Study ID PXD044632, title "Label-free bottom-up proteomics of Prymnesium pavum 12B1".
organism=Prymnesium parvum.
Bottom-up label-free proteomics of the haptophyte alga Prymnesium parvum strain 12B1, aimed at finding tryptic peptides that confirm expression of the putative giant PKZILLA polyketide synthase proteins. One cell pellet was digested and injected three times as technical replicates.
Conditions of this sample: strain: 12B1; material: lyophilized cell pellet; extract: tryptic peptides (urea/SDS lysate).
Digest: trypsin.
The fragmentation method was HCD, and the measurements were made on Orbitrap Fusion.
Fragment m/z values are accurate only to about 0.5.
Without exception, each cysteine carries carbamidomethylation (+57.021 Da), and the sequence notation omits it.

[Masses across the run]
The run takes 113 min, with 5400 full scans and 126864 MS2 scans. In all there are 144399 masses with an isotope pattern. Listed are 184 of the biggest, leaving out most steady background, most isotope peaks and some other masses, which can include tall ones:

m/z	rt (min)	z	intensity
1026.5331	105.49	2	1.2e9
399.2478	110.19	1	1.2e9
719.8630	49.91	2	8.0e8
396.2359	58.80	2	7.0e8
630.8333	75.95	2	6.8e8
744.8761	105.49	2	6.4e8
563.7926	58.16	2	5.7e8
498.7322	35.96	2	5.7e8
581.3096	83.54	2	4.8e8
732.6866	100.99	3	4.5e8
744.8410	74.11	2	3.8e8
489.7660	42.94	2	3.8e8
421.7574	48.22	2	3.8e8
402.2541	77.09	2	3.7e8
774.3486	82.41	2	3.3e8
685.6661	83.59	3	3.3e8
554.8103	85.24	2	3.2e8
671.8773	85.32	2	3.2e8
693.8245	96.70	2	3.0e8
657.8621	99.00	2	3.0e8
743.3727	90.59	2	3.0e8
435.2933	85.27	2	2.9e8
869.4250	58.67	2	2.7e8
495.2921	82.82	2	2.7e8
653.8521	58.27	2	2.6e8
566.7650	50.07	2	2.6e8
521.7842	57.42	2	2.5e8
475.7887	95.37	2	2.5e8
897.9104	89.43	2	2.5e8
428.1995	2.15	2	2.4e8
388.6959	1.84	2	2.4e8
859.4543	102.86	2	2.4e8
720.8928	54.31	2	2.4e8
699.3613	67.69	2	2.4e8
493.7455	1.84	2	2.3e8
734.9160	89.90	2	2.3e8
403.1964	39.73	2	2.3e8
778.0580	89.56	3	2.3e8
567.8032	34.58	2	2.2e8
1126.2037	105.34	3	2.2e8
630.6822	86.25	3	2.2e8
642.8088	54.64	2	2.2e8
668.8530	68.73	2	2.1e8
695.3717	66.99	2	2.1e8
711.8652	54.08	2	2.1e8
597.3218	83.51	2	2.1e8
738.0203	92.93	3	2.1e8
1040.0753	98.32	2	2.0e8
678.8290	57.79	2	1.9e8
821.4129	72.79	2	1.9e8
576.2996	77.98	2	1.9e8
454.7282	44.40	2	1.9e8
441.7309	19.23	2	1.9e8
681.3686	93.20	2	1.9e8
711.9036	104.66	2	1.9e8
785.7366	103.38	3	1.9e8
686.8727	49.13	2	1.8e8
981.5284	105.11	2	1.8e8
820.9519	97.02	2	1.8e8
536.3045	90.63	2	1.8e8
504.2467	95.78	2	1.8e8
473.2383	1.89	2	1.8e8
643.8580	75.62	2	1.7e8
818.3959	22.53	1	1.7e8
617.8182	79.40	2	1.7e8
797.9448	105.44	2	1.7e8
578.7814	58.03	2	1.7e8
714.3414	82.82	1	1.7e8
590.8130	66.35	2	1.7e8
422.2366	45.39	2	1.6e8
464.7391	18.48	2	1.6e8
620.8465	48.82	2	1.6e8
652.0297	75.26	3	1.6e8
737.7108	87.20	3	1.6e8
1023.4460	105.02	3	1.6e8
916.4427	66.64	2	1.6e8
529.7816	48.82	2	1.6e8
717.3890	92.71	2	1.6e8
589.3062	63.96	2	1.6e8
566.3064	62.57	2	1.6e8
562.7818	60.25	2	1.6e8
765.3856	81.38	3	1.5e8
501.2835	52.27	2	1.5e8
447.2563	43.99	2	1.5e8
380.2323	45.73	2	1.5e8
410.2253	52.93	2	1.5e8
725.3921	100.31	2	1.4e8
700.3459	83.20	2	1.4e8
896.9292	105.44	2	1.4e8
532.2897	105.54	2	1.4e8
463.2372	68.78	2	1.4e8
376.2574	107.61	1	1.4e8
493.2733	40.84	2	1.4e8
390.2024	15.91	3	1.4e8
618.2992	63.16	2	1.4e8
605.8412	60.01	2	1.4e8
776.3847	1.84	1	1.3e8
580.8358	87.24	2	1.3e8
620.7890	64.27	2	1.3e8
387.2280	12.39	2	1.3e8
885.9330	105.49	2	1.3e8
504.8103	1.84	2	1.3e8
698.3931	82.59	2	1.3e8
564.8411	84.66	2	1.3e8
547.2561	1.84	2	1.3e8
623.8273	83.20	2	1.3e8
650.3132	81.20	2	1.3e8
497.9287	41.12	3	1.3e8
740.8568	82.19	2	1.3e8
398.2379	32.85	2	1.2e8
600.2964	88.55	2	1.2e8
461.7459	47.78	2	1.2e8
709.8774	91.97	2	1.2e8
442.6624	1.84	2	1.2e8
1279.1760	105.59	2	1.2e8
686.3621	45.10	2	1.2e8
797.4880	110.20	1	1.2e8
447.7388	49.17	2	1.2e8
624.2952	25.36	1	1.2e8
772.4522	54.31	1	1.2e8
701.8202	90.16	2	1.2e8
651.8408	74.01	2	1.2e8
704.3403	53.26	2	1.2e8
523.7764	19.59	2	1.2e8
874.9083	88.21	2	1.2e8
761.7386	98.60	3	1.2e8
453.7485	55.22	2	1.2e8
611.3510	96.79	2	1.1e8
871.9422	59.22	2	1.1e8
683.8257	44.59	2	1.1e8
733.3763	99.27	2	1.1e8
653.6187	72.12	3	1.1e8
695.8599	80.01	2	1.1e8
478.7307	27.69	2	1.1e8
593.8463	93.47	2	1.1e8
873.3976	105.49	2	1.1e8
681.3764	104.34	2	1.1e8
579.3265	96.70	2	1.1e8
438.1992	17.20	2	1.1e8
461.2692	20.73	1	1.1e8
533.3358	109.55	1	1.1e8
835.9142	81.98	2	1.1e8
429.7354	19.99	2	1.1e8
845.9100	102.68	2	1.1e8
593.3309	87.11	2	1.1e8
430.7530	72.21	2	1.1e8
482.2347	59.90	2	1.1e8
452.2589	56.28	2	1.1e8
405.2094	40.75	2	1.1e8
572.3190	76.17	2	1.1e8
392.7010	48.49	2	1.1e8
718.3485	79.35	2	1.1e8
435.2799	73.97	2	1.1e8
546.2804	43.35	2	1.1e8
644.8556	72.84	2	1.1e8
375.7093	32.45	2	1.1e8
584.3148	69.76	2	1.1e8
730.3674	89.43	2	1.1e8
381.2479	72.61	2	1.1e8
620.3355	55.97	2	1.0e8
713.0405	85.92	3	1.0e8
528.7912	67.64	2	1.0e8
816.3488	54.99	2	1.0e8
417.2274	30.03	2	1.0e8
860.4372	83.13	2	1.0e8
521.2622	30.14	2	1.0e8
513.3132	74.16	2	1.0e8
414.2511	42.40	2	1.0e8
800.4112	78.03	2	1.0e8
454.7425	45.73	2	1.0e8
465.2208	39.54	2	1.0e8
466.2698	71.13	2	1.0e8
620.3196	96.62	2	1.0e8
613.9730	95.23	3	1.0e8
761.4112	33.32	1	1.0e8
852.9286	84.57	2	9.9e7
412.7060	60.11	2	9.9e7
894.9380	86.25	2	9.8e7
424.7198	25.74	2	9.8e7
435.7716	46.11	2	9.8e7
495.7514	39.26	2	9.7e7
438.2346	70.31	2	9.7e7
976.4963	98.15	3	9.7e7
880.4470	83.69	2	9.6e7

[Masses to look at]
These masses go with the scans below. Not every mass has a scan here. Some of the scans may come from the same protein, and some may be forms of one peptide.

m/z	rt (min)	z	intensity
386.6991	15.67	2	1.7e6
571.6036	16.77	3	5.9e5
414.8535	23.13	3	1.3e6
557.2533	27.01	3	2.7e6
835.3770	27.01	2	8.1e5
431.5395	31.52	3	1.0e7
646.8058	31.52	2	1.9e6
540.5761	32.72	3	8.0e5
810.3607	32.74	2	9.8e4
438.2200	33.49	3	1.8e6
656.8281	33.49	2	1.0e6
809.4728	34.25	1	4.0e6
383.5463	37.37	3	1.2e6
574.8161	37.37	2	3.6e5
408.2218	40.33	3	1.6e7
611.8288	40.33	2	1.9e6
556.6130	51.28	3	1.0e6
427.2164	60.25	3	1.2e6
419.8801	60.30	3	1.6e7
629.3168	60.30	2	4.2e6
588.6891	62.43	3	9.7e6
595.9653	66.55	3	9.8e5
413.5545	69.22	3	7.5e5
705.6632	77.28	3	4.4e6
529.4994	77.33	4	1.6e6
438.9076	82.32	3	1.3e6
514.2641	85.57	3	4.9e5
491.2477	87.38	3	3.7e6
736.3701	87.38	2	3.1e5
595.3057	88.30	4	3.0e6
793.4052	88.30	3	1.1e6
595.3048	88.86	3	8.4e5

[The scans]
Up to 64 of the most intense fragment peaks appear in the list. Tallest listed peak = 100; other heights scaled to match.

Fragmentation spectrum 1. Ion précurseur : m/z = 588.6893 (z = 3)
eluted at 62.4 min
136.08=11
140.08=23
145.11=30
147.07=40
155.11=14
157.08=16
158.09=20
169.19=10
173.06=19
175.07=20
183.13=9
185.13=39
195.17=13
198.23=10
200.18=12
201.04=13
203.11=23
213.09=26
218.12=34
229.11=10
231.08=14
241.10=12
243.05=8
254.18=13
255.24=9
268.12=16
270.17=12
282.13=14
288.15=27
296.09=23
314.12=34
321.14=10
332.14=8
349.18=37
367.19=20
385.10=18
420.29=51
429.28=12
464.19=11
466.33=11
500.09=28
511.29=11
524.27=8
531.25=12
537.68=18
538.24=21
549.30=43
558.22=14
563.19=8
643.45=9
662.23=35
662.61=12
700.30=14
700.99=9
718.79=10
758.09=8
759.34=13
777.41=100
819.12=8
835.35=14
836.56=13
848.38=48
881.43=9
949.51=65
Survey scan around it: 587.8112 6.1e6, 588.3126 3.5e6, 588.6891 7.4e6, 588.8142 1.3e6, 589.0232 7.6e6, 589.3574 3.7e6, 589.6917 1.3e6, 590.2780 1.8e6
Proposed peptide: unassigned

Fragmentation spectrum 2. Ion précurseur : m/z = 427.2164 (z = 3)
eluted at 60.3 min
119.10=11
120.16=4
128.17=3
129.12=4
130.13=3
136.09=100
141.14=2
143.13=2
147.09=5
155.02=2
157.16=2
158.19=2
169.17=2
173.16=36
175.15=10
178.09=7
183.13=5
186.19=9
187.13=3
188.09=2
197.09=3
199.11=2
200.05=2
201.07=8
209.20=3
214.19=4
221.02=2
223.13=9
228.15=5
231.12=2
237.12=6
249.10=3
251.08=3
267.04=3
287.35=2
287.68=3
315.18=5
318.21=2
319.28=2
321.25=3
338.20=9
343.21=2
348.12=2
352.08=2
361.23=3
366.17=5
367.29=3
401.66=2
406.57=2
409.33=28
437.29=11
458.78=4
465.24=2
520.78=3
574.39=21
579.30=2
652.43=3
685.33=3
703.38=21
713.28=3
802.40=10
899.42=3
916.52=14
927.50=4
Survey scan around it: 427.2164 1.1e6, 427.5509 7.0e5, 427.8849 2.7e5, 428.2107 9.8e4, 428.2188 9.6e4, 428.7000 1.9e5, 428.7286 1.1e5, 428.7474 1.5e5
Proposed peptide: YSLNVEHVYR (0.99)
Source protein: Uncharacterized protein (AB1Y20_004425, A0AB34IWH0)
Marked peaks: {"imm. Y": 136.09, "y1-NH3": 158.19, "y1": 175.15, "a2": 223.13, "b2": 251.08, "y4++": 287.68, "y2-NH3": 321.25, "y2": 338.20, "y3": 437.29, "y7++": 458.78, "y4": 574.39, "y5-H2O": 685.33, "y5": 703.38, "y6": 802.40, "y7-NH3": 899.42, "y7": 916.52}

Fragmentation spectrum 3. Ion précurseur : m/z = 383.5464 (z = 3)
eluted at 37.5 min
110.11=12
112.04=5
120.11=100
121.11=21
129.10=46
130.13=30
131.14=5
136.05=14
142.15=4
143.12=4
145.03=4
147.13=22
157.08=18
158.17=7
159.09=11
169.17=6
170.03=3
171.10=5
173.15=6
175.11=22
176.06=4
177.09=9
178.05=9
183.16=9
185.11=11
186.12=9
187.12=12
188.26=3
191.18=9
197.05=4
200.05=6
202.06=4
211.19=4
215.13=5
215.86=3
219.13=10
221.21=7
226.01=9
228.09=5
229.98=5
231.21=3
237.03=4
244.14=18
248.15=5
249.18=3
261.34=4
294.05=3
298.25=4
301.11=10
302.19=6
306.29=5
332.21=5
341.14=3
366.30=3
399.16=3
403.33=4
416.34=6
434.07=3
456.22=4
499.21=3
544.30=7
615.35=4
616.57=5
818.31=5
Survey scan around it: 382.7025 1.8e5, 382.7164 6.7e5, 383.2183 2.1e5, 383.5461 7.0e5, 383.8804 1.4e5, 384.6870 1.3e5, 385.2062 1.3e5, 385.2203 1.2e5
Proposed peptide: FALTTADGKPK (0.99)
Source protein: Carbohydrate kinase PfkB domain-containing protein (AB1Y20_022860, A0AB34JC80)
Marked peaks: {"b2++": 110.11, "imm. F": 120.11, "y1-H2O": 129.10, "y1": 147.13, "a2": 191.18, "b2": 219.13, "y2-H2O": 226.01, "y2": 244.14, "b3": 332.21, "y5": 544.30, "y6": 615.35}

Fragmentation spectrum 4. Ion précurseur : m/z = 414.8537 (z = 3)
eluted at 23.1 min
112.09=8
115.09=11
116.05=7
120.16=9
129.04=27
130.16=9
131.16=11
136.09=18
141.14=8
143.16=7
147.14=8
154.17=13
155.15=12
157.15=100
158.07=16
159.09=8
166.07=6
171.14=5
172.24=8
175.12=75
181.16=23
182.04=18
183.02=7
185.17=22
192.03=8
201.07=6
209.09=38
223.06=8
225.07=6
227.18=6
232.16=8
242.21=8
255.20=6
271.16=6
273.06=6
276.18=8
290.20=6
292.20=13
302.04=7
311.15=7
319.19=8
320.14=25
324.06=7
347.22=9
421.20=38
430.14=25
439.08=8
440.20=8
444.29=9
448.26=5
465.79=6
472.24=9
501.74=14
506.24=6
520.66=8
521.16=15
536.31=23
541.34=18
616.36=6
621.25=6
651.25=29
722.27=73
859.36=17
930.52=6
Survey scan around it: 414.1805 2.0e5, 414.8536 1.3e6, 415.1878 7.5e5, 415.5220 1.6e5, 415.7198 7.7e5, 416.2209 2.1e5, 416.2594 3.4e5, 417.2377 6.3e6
Proposed peptide: ALQAHADDMDR (0.99)
Source protein: Cysteinyl-tRNA ligase anticodon binding domain-containing protein (AB1Y20_007417, A0AB34IW13)
Marked peaks: {"a2 or y1-H2O": 157.15, "y1": 175.12, "b2": 185.17, "y2": 290.20, "y3": 421.20, "y7++": 430.14, "y8++": 465.79, "y4": 536.31, "y5": 651.25, "y6": 722.27, "y7": 859.36, "y8": 930.52}

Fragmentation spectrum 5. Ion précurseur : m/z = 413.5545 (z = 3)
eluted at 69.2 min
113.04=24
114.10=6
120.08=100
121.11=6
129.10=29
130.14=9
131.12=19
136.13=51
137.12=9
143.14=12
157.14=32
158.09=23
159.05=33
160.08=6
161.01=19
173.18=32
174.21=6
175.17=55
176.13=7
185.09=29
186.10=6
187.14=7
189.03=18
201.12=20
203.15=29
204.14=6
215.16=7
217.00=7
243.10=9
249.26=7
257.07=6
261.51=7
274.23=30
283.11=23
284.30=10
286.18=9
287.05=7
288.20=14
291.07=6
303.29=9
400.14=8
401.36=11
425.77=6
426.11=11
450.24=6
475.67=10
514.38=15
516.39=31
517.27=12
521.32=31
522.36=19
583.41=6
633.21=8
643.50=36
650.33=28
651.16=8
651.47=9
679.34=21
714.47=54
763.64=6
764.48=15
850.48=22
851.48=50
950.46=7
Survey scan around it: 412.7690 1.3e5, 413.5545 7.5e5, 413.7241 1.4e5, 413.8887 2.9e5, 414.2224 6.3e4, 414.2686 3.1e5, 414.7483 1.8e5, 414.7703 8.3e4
Proposed peptide: TGMVSLEAFKR (0.99)
Source protein: Uncharacterized protein (AB1Y20_004425, A0AB34IWH0)
Marked peaks: {"imm. F": 120.08, "a2": 131.12, "y1-H2O": 157.14, "b2": 159.05, "y1": 175.17, "y2-NH3 or b6-H2O++": 286.18, "y2": 303.29, "y7++": 426.11, "y3": 450.24, "y8++": 475.67, "y4": 521.32, "y5": 650.33, "y5 isotope": 651.16, "y7": 850.48}

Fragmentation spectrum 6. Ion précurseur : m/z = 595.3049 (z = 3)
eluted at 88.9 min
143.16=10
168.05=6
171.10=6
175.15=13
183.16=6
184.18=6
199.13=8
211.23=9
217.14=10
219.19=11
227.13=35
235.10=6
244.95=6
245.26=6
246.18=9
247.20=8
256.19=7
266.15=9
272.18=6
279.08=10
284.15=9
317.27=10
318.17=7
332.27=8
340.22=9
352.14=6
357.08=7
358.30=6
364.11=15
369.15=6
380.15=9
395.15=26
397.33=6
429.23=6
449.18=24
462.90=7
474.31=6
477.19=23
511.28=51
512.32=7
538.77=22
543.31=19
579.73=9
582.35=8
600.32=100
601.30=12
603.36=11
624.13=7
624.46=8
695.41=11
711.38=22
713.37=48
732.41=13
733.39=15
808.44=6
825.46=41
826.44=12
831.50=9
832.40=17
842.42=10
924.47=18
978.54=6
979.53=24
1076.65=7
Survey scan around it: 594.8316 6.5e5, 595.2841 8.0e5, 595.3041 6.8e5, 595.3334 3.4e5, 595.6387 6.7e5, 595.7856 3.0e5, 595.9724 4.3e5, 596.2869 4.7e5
Proposed peptide: QGPELTSFVNSIGHAAR (0.99)
Source protein: Cysteinyl-tRNA ligase anticodon binding domain-containing protein (AB1Y20_007417, A0AB34IW13)
Marked peaks: {"b2-H2O": 168.05, "y1": 175.15, "y2": 246.18, "y5++": 256.19, "b3-NH3": 266.15, "y3": 317.27, "b4-NH3": 395.15, "y9++": 462.90, "y5": 511.28, "y5 isotope": 512.32, "y11++": 579.73, "y6": 624.46, "b7-H2O": 695.41, "y7": 711.38, "b7": 713.37, "y8-NH3": 808.44, "y8": 825.46, "y8 isotope": 826.44, "b8-H2O": 842.42, "y9": 924.47}

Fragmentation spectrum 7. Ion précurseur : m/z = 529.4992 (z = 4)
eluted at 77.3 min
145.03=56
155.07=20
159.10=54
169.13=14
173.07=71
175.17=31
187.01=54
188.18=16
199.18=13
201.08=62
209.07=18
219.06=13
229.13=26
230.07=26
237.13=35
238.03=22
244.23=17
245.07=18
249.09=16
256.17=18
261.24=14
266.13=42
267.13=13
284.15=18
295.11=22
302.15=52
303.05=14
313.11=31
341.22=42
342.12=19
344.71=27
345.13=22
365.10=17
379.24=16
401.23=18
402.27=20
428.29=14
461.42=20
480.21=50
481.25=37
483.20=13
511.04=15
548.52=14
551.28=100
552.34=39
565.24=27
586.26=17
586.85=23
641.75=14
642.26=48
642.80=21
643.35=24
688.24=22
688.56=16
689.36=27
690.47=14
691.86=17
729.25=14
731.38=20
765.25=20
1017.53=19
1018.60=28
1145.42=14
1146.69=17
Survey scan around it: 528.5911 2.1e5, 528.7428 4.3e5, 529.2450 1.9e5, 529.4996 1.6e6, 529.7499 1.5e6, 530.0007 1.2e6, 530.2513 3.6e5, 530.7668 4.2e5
Proposed peptide: GDGEDLFVHQSEIHATGFR (0.99)
Source protein: CSD domain-containing protein (AB1Y20_005265, A0AB34J5C2)
Marked peaks: {"a2": 145.03, "b2-H2O": 155.07, "b2": 173.07, "y1": 175.17, "b3": 230.07, "y6++": 344.71, "y3": 379.24, "y7++": 401.23, "y12+++": 461.42, "y4": 480.21, "y5": 551.28, "y5 isotope": 552.34, "y11++": 642.26, "y6": 688.24, "y9": 1017.53, "y10": 1145.42}

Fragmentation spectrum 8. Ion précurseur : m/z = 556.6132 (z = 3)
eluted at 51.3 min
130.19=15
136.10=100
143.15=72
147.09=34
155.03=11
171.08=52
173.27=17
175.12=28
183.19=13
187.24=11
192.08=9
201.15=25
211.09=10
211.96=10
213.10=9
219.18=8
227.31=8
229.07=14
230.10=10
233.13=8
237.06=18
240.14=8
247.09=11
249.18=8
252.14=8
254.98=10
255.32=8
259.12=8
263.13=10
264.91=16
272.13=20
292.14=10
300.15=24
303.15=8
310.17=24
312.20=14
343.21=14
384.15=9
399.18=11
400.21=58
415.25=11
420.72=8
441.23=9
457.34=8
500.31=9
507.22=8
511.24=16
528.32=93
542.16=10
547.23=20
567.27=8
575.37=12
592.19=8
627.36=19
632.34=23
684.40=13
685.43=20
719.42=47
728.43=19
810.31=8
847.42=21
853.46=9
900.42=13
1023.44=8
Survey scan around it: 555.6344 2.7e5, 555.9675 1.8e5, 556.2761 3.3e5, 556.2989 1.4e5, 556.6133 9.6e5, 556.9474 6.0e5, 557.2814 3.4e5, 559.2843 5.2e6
Proposed peptide: AVEVTGPNGDTVQGAPR (0.99)
Source protein: CSD domain-containing protein (AB1Y20_005265, A0AB34J5C2)
Marked peaks: {"a2": 143.15, "b2": 171.08, "y1": 175.12, "y2": 272.13, "b3": 300.15, "y3": 343.21, "b4": 399.18, "y4": 400.21, "b5": 500.31, "y5-NH3": 511.24, "y5": 528.32, "y6": 627.36, "y7": 728.43, "y9": 900.42, "b11-H2O": 1023.44}

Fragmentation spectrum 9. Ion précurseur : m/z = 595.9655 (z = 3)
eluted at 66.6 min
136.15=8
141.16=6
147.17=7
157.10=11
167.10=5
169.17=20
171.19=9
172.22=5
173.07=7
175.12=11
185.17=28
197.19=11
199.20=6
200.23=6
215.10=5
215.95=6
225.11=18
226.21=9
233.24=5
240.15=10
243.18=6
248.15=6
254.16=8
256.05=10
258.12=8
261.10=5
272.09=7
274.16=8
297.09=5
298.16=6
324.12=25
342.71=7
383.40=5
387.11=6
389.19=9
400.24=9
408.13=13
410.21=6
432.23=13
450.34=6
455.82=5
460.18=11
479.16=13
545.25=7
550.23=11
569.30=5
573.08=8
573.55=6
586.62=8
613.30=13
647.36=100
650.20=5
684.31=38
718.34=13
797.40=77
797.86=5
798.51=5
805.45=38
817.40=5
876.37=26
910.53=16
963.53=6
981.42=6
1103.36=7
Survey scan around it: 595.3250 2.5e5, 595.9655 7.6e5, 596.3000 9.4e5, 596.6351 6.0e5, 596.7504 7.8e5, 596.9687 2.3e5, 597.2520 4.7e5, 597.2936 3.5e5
Proposed peptide: SHPGAYALLASAPAACTK (0.99)
Source protein: Uncharacterized protein (AB1Y20_018772, A0AB34JPN7)
Marked peaks: {"imm. Y": 136.15, "y1": 147.17, "a2": 197.19, "b2": 225.11, "y4++": 240.15, "y2": 248.15, "y6++": 324.12, "b7++": 342.71, "y3": 408.13, "b5-H2O": 432.23, "b5": 450.34, "b9++": 455.82, "y4": 479.16, "y5": 550.23, "b6": 613.30, "y6": 647.36, "b7": 684.31, "y7": 718.34, "b8": 797.40, "y8": 805.45, "y9": 876.37, "b9": 910.53, "b10-H2O": 963.53, "b10": 981.42}

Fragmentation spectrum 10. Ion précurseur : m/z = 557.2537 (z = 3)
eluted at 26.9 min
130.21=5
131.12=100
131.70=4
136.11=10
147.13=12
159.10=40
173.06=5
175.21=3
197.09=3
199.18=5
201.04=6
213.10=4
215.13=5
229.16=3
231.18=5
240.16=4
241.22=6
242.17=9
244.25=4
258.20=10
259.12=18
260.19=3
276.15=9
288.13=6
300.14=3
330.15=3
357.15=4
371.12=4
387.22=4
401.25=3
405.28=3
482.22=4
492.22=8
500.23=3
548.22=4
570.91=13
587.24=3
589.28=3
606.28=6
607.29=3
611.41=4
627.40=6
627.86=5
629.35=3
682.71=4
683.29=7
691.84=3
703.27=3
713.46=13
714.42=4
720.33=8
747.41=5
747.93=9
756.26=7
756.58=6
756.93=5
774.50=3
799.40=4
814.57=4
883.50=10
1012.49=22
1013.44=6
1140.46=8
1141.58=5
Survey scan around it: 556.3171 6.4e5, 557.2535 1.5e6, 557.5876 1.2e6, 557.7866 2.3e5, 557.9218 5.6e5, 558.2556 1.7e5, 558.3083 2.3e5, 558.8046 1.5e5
Proposed peptide: SAEEIKEYNNSEEK (0.99)
Source protein: CCT-theta (AB1Y20_011007, A0AB34IKJ1)
Marked peaks: {"a2": 131.12, "imm. Y": 136.11, "y1": 147.13, "b2": 159.10, "y2-H2O": 258.20, "y2-NH3": 259.12, "y2": 276.15, "b3": 288.13, "y3-H2O": 387.22, "y3": 405.28, "y4": 492.22, "y9++": 570.91, "y5-NH3": 589.28, "y5": 606.28, "y5 isotope": 607.29, "y10++": 627.40, "y11++": 691.84, "y6-NH3": 703.27, "y6": 720.33, "y12++": 756.58, "y7": 883.50, "y8": 1012.49, "y8 isotope": 1013.44, "y9": 1140.46, "y9 isotope": 1141.58}

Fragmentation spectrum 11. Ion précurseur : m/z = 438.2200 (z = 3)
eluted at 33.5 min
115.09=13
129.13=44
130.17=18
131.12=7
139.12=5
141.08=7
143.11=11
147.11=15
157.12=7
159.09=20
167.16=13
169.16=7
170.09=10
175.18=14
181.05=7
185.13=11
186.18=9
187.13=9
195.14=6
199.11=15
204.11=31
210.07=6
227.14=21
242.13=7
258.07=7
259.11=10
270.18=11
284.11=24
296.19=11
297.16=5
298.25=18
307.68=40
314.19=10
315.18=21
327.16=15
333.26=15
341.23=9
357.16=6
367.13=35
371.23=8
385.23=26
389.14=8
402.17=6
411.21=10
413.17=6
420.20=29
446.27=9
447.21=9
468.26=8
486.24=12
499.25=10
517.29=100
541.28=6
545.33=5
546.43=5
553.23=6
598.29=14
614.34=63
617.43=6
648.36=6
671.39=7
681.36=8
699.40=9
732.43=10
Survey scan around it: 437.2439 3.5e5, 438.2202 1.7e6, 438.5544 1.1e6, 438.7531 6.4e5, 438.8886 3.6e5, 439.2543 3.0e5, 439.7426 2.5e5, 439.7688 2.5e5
Proposed peptide: KWPEGTPPSEGK (0.99)
Source protein: CSD domain-containing protein (AB1Y20_005265, A0AB34J5C2)
Marked peaks: {"y1-H2O": 129.13, "y1": 147.11, "imm. W": 159.09, "y3++": 167.16, "y2": 204.11, "y5++": 259.11, "y6++": 307.68, "b2": 315.18, "y3": 333.26, "b6-H2O++": 341.23, "y4-H2O": 402.17, "y4": 420.20, "b8++": 447.21, "y5-H2O": 499.25, "y5": 517.29, "b4": 541.28, "b5": 598.29, "y6": 614.34, "b6-H2O": 681.36, "b6": 699.40}

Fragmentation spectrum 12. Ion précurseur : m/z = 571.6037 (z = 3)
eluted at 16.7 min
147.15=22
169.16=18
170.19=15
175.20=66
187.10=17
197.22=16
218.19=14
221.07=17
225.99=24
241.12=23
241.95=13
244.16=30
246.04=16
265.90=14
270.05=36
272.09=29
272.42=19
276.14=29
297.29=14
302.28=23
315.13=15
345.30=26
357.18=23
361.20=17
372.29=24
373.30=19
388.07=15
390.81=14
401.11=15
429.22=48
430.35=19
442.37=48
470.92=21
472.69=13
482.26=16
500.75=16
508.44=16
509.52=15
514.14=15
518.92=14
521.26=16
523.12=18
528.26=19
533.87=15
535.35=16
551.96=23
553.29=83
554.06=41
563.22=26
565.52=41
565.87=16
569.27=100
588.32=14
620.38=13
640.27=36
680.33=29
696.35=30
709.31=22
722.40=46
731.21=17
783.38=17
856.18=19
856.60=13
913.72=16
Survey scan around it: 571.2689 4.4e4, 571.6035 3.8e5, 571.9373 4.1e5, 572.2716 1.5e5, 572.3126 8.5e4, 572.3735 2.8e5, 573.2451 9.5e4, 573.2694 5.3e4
Proposed peptide: (ac)-ARPSDASEGSGNNRPR (0.99)
Source protein: Histone deacetylase (AB1Y20_014259, A0AB34IG96)
Marked peaks: {"y1": 175.20, "b2": 270.05, "y2": 272.09, "y6++": 357.18, "y8++": 429.22, "b10++": 500.75, "precursor-H2O+++": 565.52, "b5": 569.27, "b6": 640.27, "y6-NH3": 696.35, "b7-H2O": 709.31, "y14++": 722.40, "y7-NH3": 783.38}

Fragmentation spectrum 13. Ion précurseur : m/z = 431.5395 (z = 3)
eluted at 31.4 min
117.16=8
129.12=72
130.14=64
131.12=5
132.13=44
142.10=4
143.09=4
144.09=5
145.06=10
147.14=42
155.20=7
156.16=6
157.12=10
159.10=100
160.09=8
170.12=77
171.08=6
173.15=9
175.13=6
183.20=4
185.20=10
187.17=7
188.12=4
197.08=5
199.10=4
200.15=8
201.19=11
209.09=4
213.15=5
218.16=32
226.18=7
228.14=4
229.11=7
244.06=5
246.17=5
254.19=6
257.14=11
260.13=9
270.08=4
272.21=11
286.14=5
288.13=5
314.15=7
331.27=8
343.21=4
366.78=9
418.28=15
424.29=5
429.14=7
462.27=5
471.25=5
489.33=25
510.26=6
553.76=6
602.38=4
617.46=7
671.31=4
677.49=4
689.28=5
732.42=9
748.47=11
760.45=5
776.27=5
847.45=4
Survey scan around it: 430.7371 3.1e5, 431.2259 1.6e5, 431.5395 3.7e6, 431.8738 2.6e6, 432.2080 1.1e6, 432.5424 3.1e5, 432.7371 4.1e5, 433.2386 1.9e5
Proposed peptide: WSGDDDKASLAK (0.99)
Source protein: Stress-response A/B barrel domain-containing protein (AB1Y20_008995, A0AB34JZ42)
Marked peaks: {"y1-H2O": 129.12, "y1": 147.14, "imm. W": 159.10, "y2-H2O": 200.15, "y2-NH3": 201.19, "y2": 218.16, "a2": 246.17, "b2-NH3": 257.14, "y3": 331.27, "y7++": 366.78, "y4": 418.28, "y8++": 424.29, "y5": 489.33, "y10++": 510.26, "y11++": 553.76, "y6": 617.46, "y7": 732.42, "y8": 847.45}

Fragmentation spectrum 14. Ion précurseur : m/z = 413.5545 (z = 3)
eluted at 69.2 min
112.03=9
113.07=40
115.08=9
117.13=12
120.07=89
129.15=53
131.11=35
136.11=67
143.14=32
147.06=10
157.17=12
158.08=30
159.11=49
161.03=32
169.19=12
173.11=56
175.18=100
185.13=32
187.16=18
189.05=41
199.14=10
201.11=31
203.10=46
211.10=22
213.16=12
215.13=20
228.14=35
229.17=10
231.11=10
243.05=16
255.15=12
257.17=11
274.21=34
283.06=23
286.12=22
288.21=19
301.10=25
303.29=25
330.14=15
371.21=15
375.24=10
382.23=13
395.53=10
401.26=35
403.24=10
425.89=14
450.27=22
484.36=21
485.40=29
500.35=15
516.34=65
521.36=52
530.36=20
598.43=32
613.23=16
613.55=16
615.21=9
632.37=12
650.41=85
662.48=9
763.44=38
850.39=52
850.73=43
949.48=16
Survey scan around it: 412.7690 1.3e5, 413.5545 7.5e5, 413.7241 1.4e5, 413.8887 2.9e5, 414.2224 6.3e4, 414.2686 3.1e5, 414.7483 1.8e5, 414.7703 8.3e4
The same precursor as scan 5 and at about the same time. Shared peaks include that scan's b2, y1, y2, y3, y4, y5, y7 and y7++.
Proposed peptide: TGMVSLEAFKR (0.99)
Source protein: Uncharacterized protein (AB1Y20_004425, A0AB34IWH0)
Marked peaks: {"imm. F": 120.07, "a2": 131.11, "y1-H2O": 157.17, "b2": 159.11, "y1": 175.18, "y2": 303.29, "b4-H2O": 371.21, "y6++": 382.23, "b8++": 395.53, "y7++": 425.89, "y3": 450.27, "y4": 521.36, "y5-H2O": 632.37, "y5": 650.41, "y6": 763.44, "y7": 850.39, "y8": 949.48}

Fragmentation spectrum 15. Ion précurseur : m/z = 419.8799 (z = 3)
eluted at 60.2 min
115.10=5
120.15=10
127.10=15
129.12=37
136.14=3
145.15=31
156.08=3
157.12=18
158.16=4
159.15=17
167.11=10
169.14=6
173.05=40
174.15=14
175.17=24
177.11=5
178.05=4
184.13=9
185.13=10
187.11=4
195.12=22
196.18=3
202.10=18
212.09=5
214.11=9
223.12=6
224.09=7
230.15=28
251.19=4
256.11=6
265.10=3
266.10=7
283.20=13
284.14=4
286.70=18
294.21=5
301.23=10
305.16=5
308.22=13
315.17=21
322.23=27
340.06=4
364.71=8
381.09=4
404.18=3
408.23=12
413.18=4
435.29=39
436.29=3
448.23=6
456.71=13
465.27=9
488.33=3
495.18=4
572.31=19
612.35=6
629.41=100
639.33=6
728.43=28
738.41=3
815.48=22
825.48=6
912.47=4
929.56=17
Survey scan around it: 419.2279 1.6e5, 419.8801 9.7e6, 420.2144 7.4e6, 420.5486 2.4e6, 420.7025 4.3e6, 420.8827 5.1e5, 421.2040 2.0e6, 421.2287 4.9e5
Proposed peptide: DGGVNSVGHIFR (0.99)
Source protein: Amine oxidase (AB1Y20_022951, A0AB34JET0)
Marked peaks: {"imm. F": 120.15, "a2": 145.15, "y1-H2O": 157.12, "b2": 173.05, "y1": 175.17, "a3": 202.10, "b3-H2O": 212.09, "b3": 230.15, "y4++": 286.70, "a4": 301.23, "y2-NH3": 305.16, "b7++ or y5++": 315.17, "y2": 322.23, "y6++": 364.71, "y7++": 408.23, "y3": 435.29, "y3 isotope": 436.29, "y8++": 465.27, "y4 or y11++": 572.31, "y5": 629.41, "y6": 728.43, "y7": 815.48, "y8-NH3": 912.47, "y8": 929.56}

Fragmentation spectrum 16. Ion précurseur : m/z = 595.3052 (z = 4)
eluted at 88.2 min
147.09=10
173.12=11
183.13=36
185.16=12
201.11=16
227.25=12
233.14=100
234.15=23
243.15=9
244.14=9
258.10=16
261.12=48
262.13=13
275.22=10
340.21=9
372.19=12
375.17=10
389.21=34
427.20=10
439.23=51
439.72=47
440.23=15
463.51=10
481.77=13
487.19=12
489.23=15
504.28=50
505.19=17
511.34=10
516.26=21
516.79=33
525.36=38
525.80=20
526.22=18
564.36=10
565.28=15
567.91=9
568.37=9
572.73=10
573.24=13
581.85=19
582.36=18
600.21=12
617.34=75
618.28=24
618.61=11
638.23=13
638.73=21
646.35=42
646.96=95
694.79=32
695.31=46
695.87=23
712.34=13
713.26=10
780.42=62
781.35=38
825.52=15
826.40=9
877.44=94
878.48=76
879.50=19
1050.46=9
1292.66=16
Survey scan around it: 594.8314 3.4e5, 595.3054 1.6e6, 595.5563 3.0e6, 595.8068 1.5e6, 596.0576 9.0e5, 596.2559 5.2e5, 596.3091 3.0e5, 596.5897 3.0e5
Proposed peptide: IFNEHALHSIEPLPYLDNQK (0.99)
Source protein: Amine oxidase (AB1Y20_022951, A0AB34JET0)
Marked peaks: {"y1": 147.09, "a2": 233.14, "b2-H2O": 243.15, "b2": 261.12, "y2": 275.22, "y3-NH3": 372.19, "b3": 375.17, "y3": 389.21, "y7++": 439.23, "b8++": 481.77, "b4-NH3 or y4-NH3": 487.19, "y4 or b4": 504.28, "b9++": 525.36, "b10++": 581.85, "y5": 617.34, "y5 isotope": 618.28, "b11++": 646.35, "b12++": 694.79, "b6": 712.34, "y6": 780.42, "y6 isotope": 781.35, "b7": 825.52, "b7 isotope": 826.40, "y7": 877.44}

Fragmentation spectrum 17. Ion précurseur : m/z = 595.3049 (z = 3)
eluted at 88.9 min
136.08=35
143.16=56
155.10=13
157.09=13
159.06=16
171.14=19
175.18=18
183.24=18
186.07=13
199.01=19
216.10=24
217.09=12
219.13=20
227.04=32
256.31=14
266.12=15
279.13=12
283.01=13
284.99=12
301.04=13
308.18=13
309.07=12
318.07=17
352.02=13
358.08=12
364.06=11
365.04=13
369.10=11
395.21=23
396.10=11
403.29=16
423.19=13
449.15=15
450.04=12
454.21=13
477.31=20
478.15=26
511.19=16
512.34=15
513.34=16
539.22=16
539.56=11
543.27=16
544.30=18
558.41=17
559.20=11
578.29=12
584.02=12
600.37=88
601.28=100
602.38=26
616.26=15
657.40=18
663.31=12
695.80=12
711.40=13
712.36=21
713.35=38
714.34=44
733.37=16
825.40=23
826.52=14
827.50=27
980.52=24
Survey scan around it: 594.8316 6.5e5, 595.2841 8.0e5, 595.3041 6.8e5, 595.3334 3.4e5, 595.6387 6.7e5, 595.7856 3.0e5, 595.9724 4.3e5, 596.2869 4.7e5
Same precursor as scan 6 and at about the same time. The peaks in common include that scan's b7, y1, y5, y5++, y7 and y8.
Proposed peptide: QGPELTSFVNSIGHAAR (0.90)
Source protein: Cysteinyl-tRNA ligase anticodon binding domain-containing protein (AB1Y20_007417, A0AB34IW13)
Marked peaks: {"y1-H2O": 157.09, "y1": 175.18, "b2": 186.07, "y5++": 256.31, "b3-NH3": 266.12, "b3": 283.01, "y4": 454.21, "y5": 511.19, "y7": 711.40, "b7": 713.35, "y8": 825.40, "y8 isotope": 826.52}

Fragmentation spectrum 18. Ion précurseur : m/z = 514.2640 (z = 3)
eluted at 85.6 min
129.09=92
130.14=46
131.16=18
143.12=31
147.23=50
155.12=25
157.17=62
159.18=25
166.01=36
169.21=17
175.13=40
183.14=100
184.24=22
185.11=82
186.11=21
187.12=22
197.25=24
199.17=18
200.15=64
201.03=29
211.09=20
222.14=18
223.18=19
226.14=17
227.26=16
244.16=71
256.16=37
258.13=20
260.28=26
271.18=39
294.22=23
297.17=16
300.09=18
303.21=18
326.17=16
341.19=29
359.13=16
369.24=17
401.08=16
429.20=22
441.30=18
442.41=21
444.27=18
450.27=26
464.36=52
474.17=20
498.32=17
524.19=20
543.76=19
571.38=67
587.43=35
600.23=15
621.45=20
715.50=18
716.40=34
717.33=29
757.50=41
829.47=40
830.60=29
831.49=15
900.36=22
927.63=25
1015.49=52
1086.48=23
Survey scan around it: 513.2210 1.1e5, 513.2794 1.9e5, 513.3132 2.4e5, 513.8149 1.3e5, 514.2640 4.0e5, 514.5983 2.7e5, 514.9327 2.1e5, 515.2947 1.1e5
Proposed peptide: AQAALADALEHFQR (0.99)
Source protein: WW domain-containing protein (AB1Y20_002640, A0AB34J9M6)
Marked peaks: {"y1-H2O": 157.17, "y1": 175.13, "b2-NH3": 183.14, "b2": 200.15, "b3": 271.18, "y4++": 294.22, "y2": 303.21, "y3": 450.27, "a6": 498.32, "y9++": 543.76, "y4": 587.43, "y10++": 600.23, "y5": 716.40, "y6": 829.47, "y7": 900.36, "y8": 1015.49, "y9": 1086.48}

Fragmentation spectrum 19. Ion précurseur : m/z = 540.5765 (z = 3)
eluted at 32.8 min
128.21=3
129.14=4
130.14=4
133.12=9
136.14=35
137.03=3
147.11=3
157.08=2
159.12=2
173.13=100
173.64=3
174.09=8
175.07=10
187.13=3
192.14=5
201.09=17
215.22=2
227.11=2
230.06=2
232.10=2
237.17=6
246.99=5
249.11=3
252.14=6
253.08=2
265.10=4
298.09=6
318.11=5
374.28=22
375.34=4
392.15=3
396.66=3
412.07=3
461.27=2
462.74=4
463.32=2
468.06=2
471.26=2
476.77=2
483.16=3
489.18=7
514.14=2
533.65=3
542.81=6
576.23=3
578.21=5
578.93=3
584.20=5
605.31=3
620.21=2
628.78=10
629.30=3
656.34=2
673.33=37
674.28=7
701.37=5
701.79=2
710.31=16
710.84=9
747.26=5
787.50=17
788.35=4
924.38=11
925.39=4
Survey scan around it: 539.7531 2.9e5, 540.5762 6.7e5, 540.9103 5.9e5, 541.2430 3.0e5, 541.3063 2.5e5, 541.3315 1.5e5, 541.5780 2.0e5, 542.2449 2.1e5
Proposed peptide: SLYTACHNPSDGAAR (0.99)
Source protein: Alcohol dehydrogenase 4 (AB1Y20_022917, A0AB34JDT8)
Marked peaks: {"imm. Y": 136.14, "y1-H2O": 157.08, "a2": 173.13, "y1": 175.07, "b2": 201.09, "y4": 374.28, "y4 isotope": 375.34, "y9++": 462.74, "y5": 489.18, "y10++": 542.81, "y6": 576.23, "y11++": 578.21, "y12++": 628.78, "y7": 673.33, "y7 isotope": 674.28, "y13++": 710.31, "y8": 787.50, "y8 isotope": 788.35, "y9": 924.38, "y9 isotope": 925.39}

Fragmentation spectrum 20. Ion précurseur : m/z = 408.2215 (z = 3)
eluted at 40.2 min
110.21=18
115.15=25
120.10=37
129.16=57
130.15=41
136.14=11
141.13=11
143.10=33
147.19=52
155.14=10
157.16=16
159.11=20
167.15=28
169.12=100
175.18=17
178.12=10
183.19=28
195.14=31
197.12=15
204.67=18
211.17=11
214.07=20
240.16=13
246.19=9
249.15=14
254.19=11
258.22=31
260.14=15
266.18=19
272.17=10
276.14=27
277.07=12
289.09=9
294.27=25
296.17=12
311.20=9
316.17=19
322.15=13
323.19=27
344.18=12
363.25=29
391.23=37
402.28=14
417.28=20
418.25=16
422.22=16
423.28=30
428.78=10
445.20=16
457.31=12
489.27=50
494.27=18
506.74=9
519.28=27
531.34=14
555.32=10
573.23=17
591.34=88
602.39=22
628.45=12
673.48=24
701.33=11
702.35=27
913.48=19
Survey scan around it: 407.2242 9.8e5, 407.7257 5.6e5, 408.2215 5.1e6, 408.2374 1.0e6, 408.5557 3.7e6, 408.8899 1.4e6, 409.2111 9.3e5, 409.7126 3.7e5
Proposed peptide: LPVGHQPAFEK (0.99)
Source protein: CSD domain-containing protein (AB1Y20_000256, A0AB34K7L4)
Marked peaks: {"imm. H": 110.21, "imm. F": 120.10, "y1-H2O": 129.16, "y1": 147.19, "a2": 183.19, "b2": 211.17, "y2": 276.14, "y5++": 296.17, "y3": 423.28, "y7++": 428.78, "y8++": 457.31, "y4": 494.27, "y9++": 506.74, "y10++": 555.32, "y5": 591.34, "y8": 913.48}

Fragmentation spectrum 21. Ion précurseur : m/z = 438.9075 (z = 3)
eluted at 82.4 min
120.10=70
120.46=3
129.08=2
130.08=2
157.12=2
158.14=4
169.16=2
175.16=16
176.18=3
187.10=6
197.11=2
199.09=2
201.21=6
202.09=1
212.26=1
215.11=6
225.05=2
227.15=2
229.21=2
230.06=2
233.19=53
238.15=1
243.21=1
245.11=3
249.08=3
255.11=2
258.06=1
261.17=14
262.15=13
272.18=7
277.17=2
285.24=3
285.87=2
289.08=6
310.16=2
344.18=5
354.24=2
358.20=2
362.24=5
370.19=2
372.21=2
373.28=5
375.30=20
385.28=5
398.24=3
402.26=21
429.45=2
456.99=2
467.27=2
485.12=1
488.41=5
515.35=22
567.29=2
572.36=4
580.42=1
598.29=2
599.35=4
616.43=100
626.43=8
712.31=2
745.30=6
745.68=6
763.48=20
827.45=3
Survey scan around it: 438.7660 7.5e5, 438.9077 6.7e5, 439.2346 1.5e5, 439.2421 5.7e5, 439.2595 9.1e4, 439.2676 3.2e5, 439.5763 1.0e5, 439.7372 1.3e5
Proposed peptide: LFHSINDLISR (0.99)
Source protein: Ion transport domain-containing protein (AB1Y20_016059, A0AB34JZJ7)
Marked peaks: {"imm. F": 120.10, "y1-H2O": 157.12, "y1-NH3": 158.14, "y1": 175.16, "a2": 233.19, "b2": 261.17, "y2": 262.15, "a3": 370.19, "y3": 375.30, "b3": 398.24, "b4-H2O": 467.27, "y4": 488.41, "b7": 827.45}

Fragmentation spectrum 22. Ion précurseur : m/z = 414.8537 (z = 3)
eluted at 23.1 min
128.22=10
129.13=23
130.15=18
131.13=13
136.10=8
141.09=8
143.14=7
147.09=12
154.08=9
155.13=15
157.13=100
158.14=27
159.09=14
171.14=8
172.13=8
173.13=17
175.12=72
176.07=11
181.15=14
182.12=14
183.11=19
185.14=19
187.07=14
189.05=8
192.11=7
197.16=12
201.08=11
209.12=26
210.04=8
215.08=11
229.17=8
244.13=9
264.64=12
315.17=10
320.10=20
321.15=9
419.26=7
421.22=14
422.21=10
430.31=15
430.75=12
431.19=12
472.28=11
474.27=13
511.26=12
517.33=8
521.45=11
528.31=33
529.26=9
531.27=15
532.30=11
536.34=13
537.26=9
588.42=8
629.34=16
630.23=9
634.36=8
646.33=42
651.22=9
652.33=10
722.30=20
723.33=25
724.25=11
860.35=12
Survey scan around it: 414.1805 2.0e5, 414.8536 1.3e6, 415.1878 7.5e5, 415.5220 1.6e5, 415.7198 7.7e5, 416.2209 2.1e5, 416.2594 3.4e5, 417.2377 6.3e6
Same precursor as scan 4 and at about the same time. The peaks in common include that scan's b2, y1, y3, y4, y5, y6 and y7++.
Proposed peptide: ALQAHADDMDR (0.99)
Source protein: Cysteinyl-tRNA ligase anticodon binding domain-containing protein (AB1Y20_007417, A0AB34IW13)
Marked peaks: {"a2 or y1-H2O": 157.13, "y1": 175.12, "b2": 185.14, "y3": 421.22, "y7++": 430.31, "y4": 536.34, "y5-NH3": 634.36, "y5": 651.22, "y6": 722.30}

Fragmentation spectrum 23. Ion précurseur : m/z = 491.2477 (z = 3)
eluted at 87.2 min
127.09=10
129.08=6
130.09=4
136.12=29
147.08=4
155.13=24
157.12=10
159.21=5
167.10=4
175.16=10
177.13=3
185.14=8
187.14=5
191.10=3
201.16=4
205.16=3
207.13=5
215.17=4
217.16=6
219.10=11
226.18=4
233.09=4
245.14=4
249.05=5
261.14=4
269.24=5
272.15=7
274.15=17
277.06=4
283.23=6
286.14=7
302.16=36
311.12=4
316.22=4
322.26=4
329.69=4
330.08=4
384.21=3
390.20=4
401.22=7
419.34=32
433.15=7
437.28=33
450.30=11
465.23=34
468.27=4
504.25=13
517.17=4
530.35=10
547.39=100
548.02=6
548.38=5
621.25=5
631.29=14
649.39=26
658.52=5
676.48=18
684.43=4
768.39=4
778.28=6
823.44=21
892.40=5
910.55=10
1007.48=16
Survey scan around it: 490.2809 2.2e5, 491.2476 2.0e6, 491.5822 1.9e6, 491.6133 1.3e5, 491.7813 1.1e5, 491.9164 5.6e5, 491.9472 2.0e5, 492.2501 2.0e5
Proposed peptide: PGFYPSFEPFRK (0.90) or EAAAARRAAGGGEER (0.05)
More than one sequence is compatible with the scan.
Source protein: Chloroplast light harvesting protein (AB1Y20_004075, A0AB34J8U7)
Marked peaks under the best match: {"a2": 127.09, "imm. Y": 136.12, "y1": 147.08, "b2": 155.13, "a3": 274.15, "b3": 302.16, "b6-H2O++": 316.22, "a4": 437.28, "y3": 450.30, "b4": 465.23, "y8++": 504.25, "y4-NH3": 530.35, "y4": 547.39, "b6-H2O": 631.29, "b6": 649.39, "y5": 676.48, "y6": 823.44, "y7": 910.55, "y8": 1007.48}

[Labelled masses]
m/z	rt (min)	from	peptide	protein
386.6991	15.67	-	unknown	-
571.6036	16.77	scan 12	(ac)-ARPSDASEGSGNNRPR	Histone deacetylase (A0AB34IG96)
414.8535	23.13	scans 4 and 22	ALQAHADDMDR	Cysteinyl-tRNA ligase anticodon binding domain-containing protein (A0AB34IW13)
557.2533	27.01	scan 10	SAEEIKEYNNSEEK	CCT-theta (A0AB34IKJ1)
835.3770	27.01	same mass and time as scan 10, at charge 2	SAEEIKEYNNSEEK	CCT-theta (A0AB34IKJ1)
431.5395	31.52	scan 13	WSGDDDKASLAK	Stress-response A/B barrel domain-containing protein (A0AB34JZ42)
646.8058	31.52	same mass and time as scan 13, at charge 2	WSGDDDKASLAK	Stress-response A/B barrel domain-containing protein (A0AB34JZ42)
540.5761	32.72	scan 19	SLYTACHNPSDGAAR	Alcohol dehydrogenase 4 (A0AB34JDT8)
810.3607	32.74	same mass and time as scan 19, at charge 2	SLYTACHNPSDGAAR	Alcohol dehydrogenase 4 (A0AB34JDT8)
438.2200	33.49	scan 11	KWPEGTPPSEGK	CSD domain-containing protein (A0AB34J5C2)
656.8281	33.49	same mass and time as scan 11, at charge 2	KWPEGTPPSEGK	CSD domain-containing protein (A0AB34J5C2)
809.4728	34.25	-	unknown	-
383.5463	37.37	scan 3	FALTTADGKPK	Carbohydrate kinase PfkB domain-containing protein (A0AB34JC80)
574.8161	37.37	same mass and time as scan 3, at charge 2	FALTTADGKPK	Carbohydrate kinase PfkB domain-containing protein (A0AB34JC80)
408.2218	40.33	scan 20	LPVGHQPAFEK	CSD domain-containing protein (A0AB34K7L4)
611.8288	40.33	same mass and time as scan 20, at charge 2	LPVGHQPAFEK	CSD domain-containing protein (A0AB34K7L4)
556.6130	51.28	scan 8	AVEVTGPNGDTVQGAPR	CSD domain-containing protein (A0AB34J5C2)
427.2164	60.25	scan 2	YSLNVEHVYR	Uncharacterized protein (A0AB34IWH0)
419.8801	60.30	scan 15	DGGVNSVGHIFR	Amine oxidase (A0AB34JET0)
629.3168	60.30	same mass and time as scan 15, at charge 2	DGGVNSVGHIFR	Amine oxidase (A0AB34JET0)
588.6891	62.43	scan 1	unknown	-
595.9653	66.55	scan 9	SHPGAYALLASAPAACTK	Uncharacterized protein (A0AB34JPN7)
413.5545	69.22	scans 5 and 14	TGMVSLEAFKR	Uncharacterized protein (A0AB34IWH0)
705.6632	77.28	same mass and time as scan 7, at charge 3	GDGEDLFVHQSEIHATGFR	CSD domain-containing protein (A0AB34J5C2)
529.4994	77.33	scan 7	GDGEDLFVHQSEIHATGFR	CSD domain-containing protein (A0AB34J5C2)
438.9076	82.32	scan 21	LFHSINDLISR	Ion transport domain-containing protein (A0AB34JZJ7)
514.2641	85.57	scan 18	AQAALADALEHFQR	WW domain-containing protein (A0AB34J9M6)
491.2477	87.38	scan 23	PGFYPSFEPFRK	Chloroplast light harvesting protein (A0AB34J8U7)
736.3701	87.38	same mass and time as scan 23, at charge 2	PGFYPSFEPFRK	Chloroplast light harvesting protein (A0AB34J8U7)
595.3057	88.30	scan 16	IFNEHALHSIEPLPYLDNQK	Amine oxidase (A0AB34JET0)
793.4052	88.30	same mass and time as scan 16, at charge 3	IFNEHALHSIEPLPYLDNQK	Amine oxidase (A0AB34JET0)
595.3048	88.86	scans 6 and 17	QGPELTSFVNSIGHAAR	Cysteinyl-tRNA ligase anticodon binding domain-containing protein (A0AB34IW13)

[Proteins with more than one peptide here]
- Scans 2, 5 and 14: 2 peptides of Uncharacterized protein (AB1Y20_004425, A0AB34IWH0). These scans cover residues 179-188 and 256-266 of its 317 residues.
- Scans 4, 6, 17 and 22: 2 peptides of Cysteinyl-tRNA ligase anticodon binding domain-containing protein (AB1Y20_007417, A0AB34IW13). These scans cover residues 268-284 and 933-943 of its 961 residues.
- Scans 7, 8 and 11: 3 peptides of CSD domain-containing protein (AB1Y20_005265, A0AB34J5C2). These scans cover residues 91-102, 123-141 and 162-178 of its 190 residues.
- Scans 15 and 16: 2 peptides of Amine oxidase (AB1Y20_022951, A0AB34JET0). These scans cover residues 216-235 and 514-525 of its 719 residues.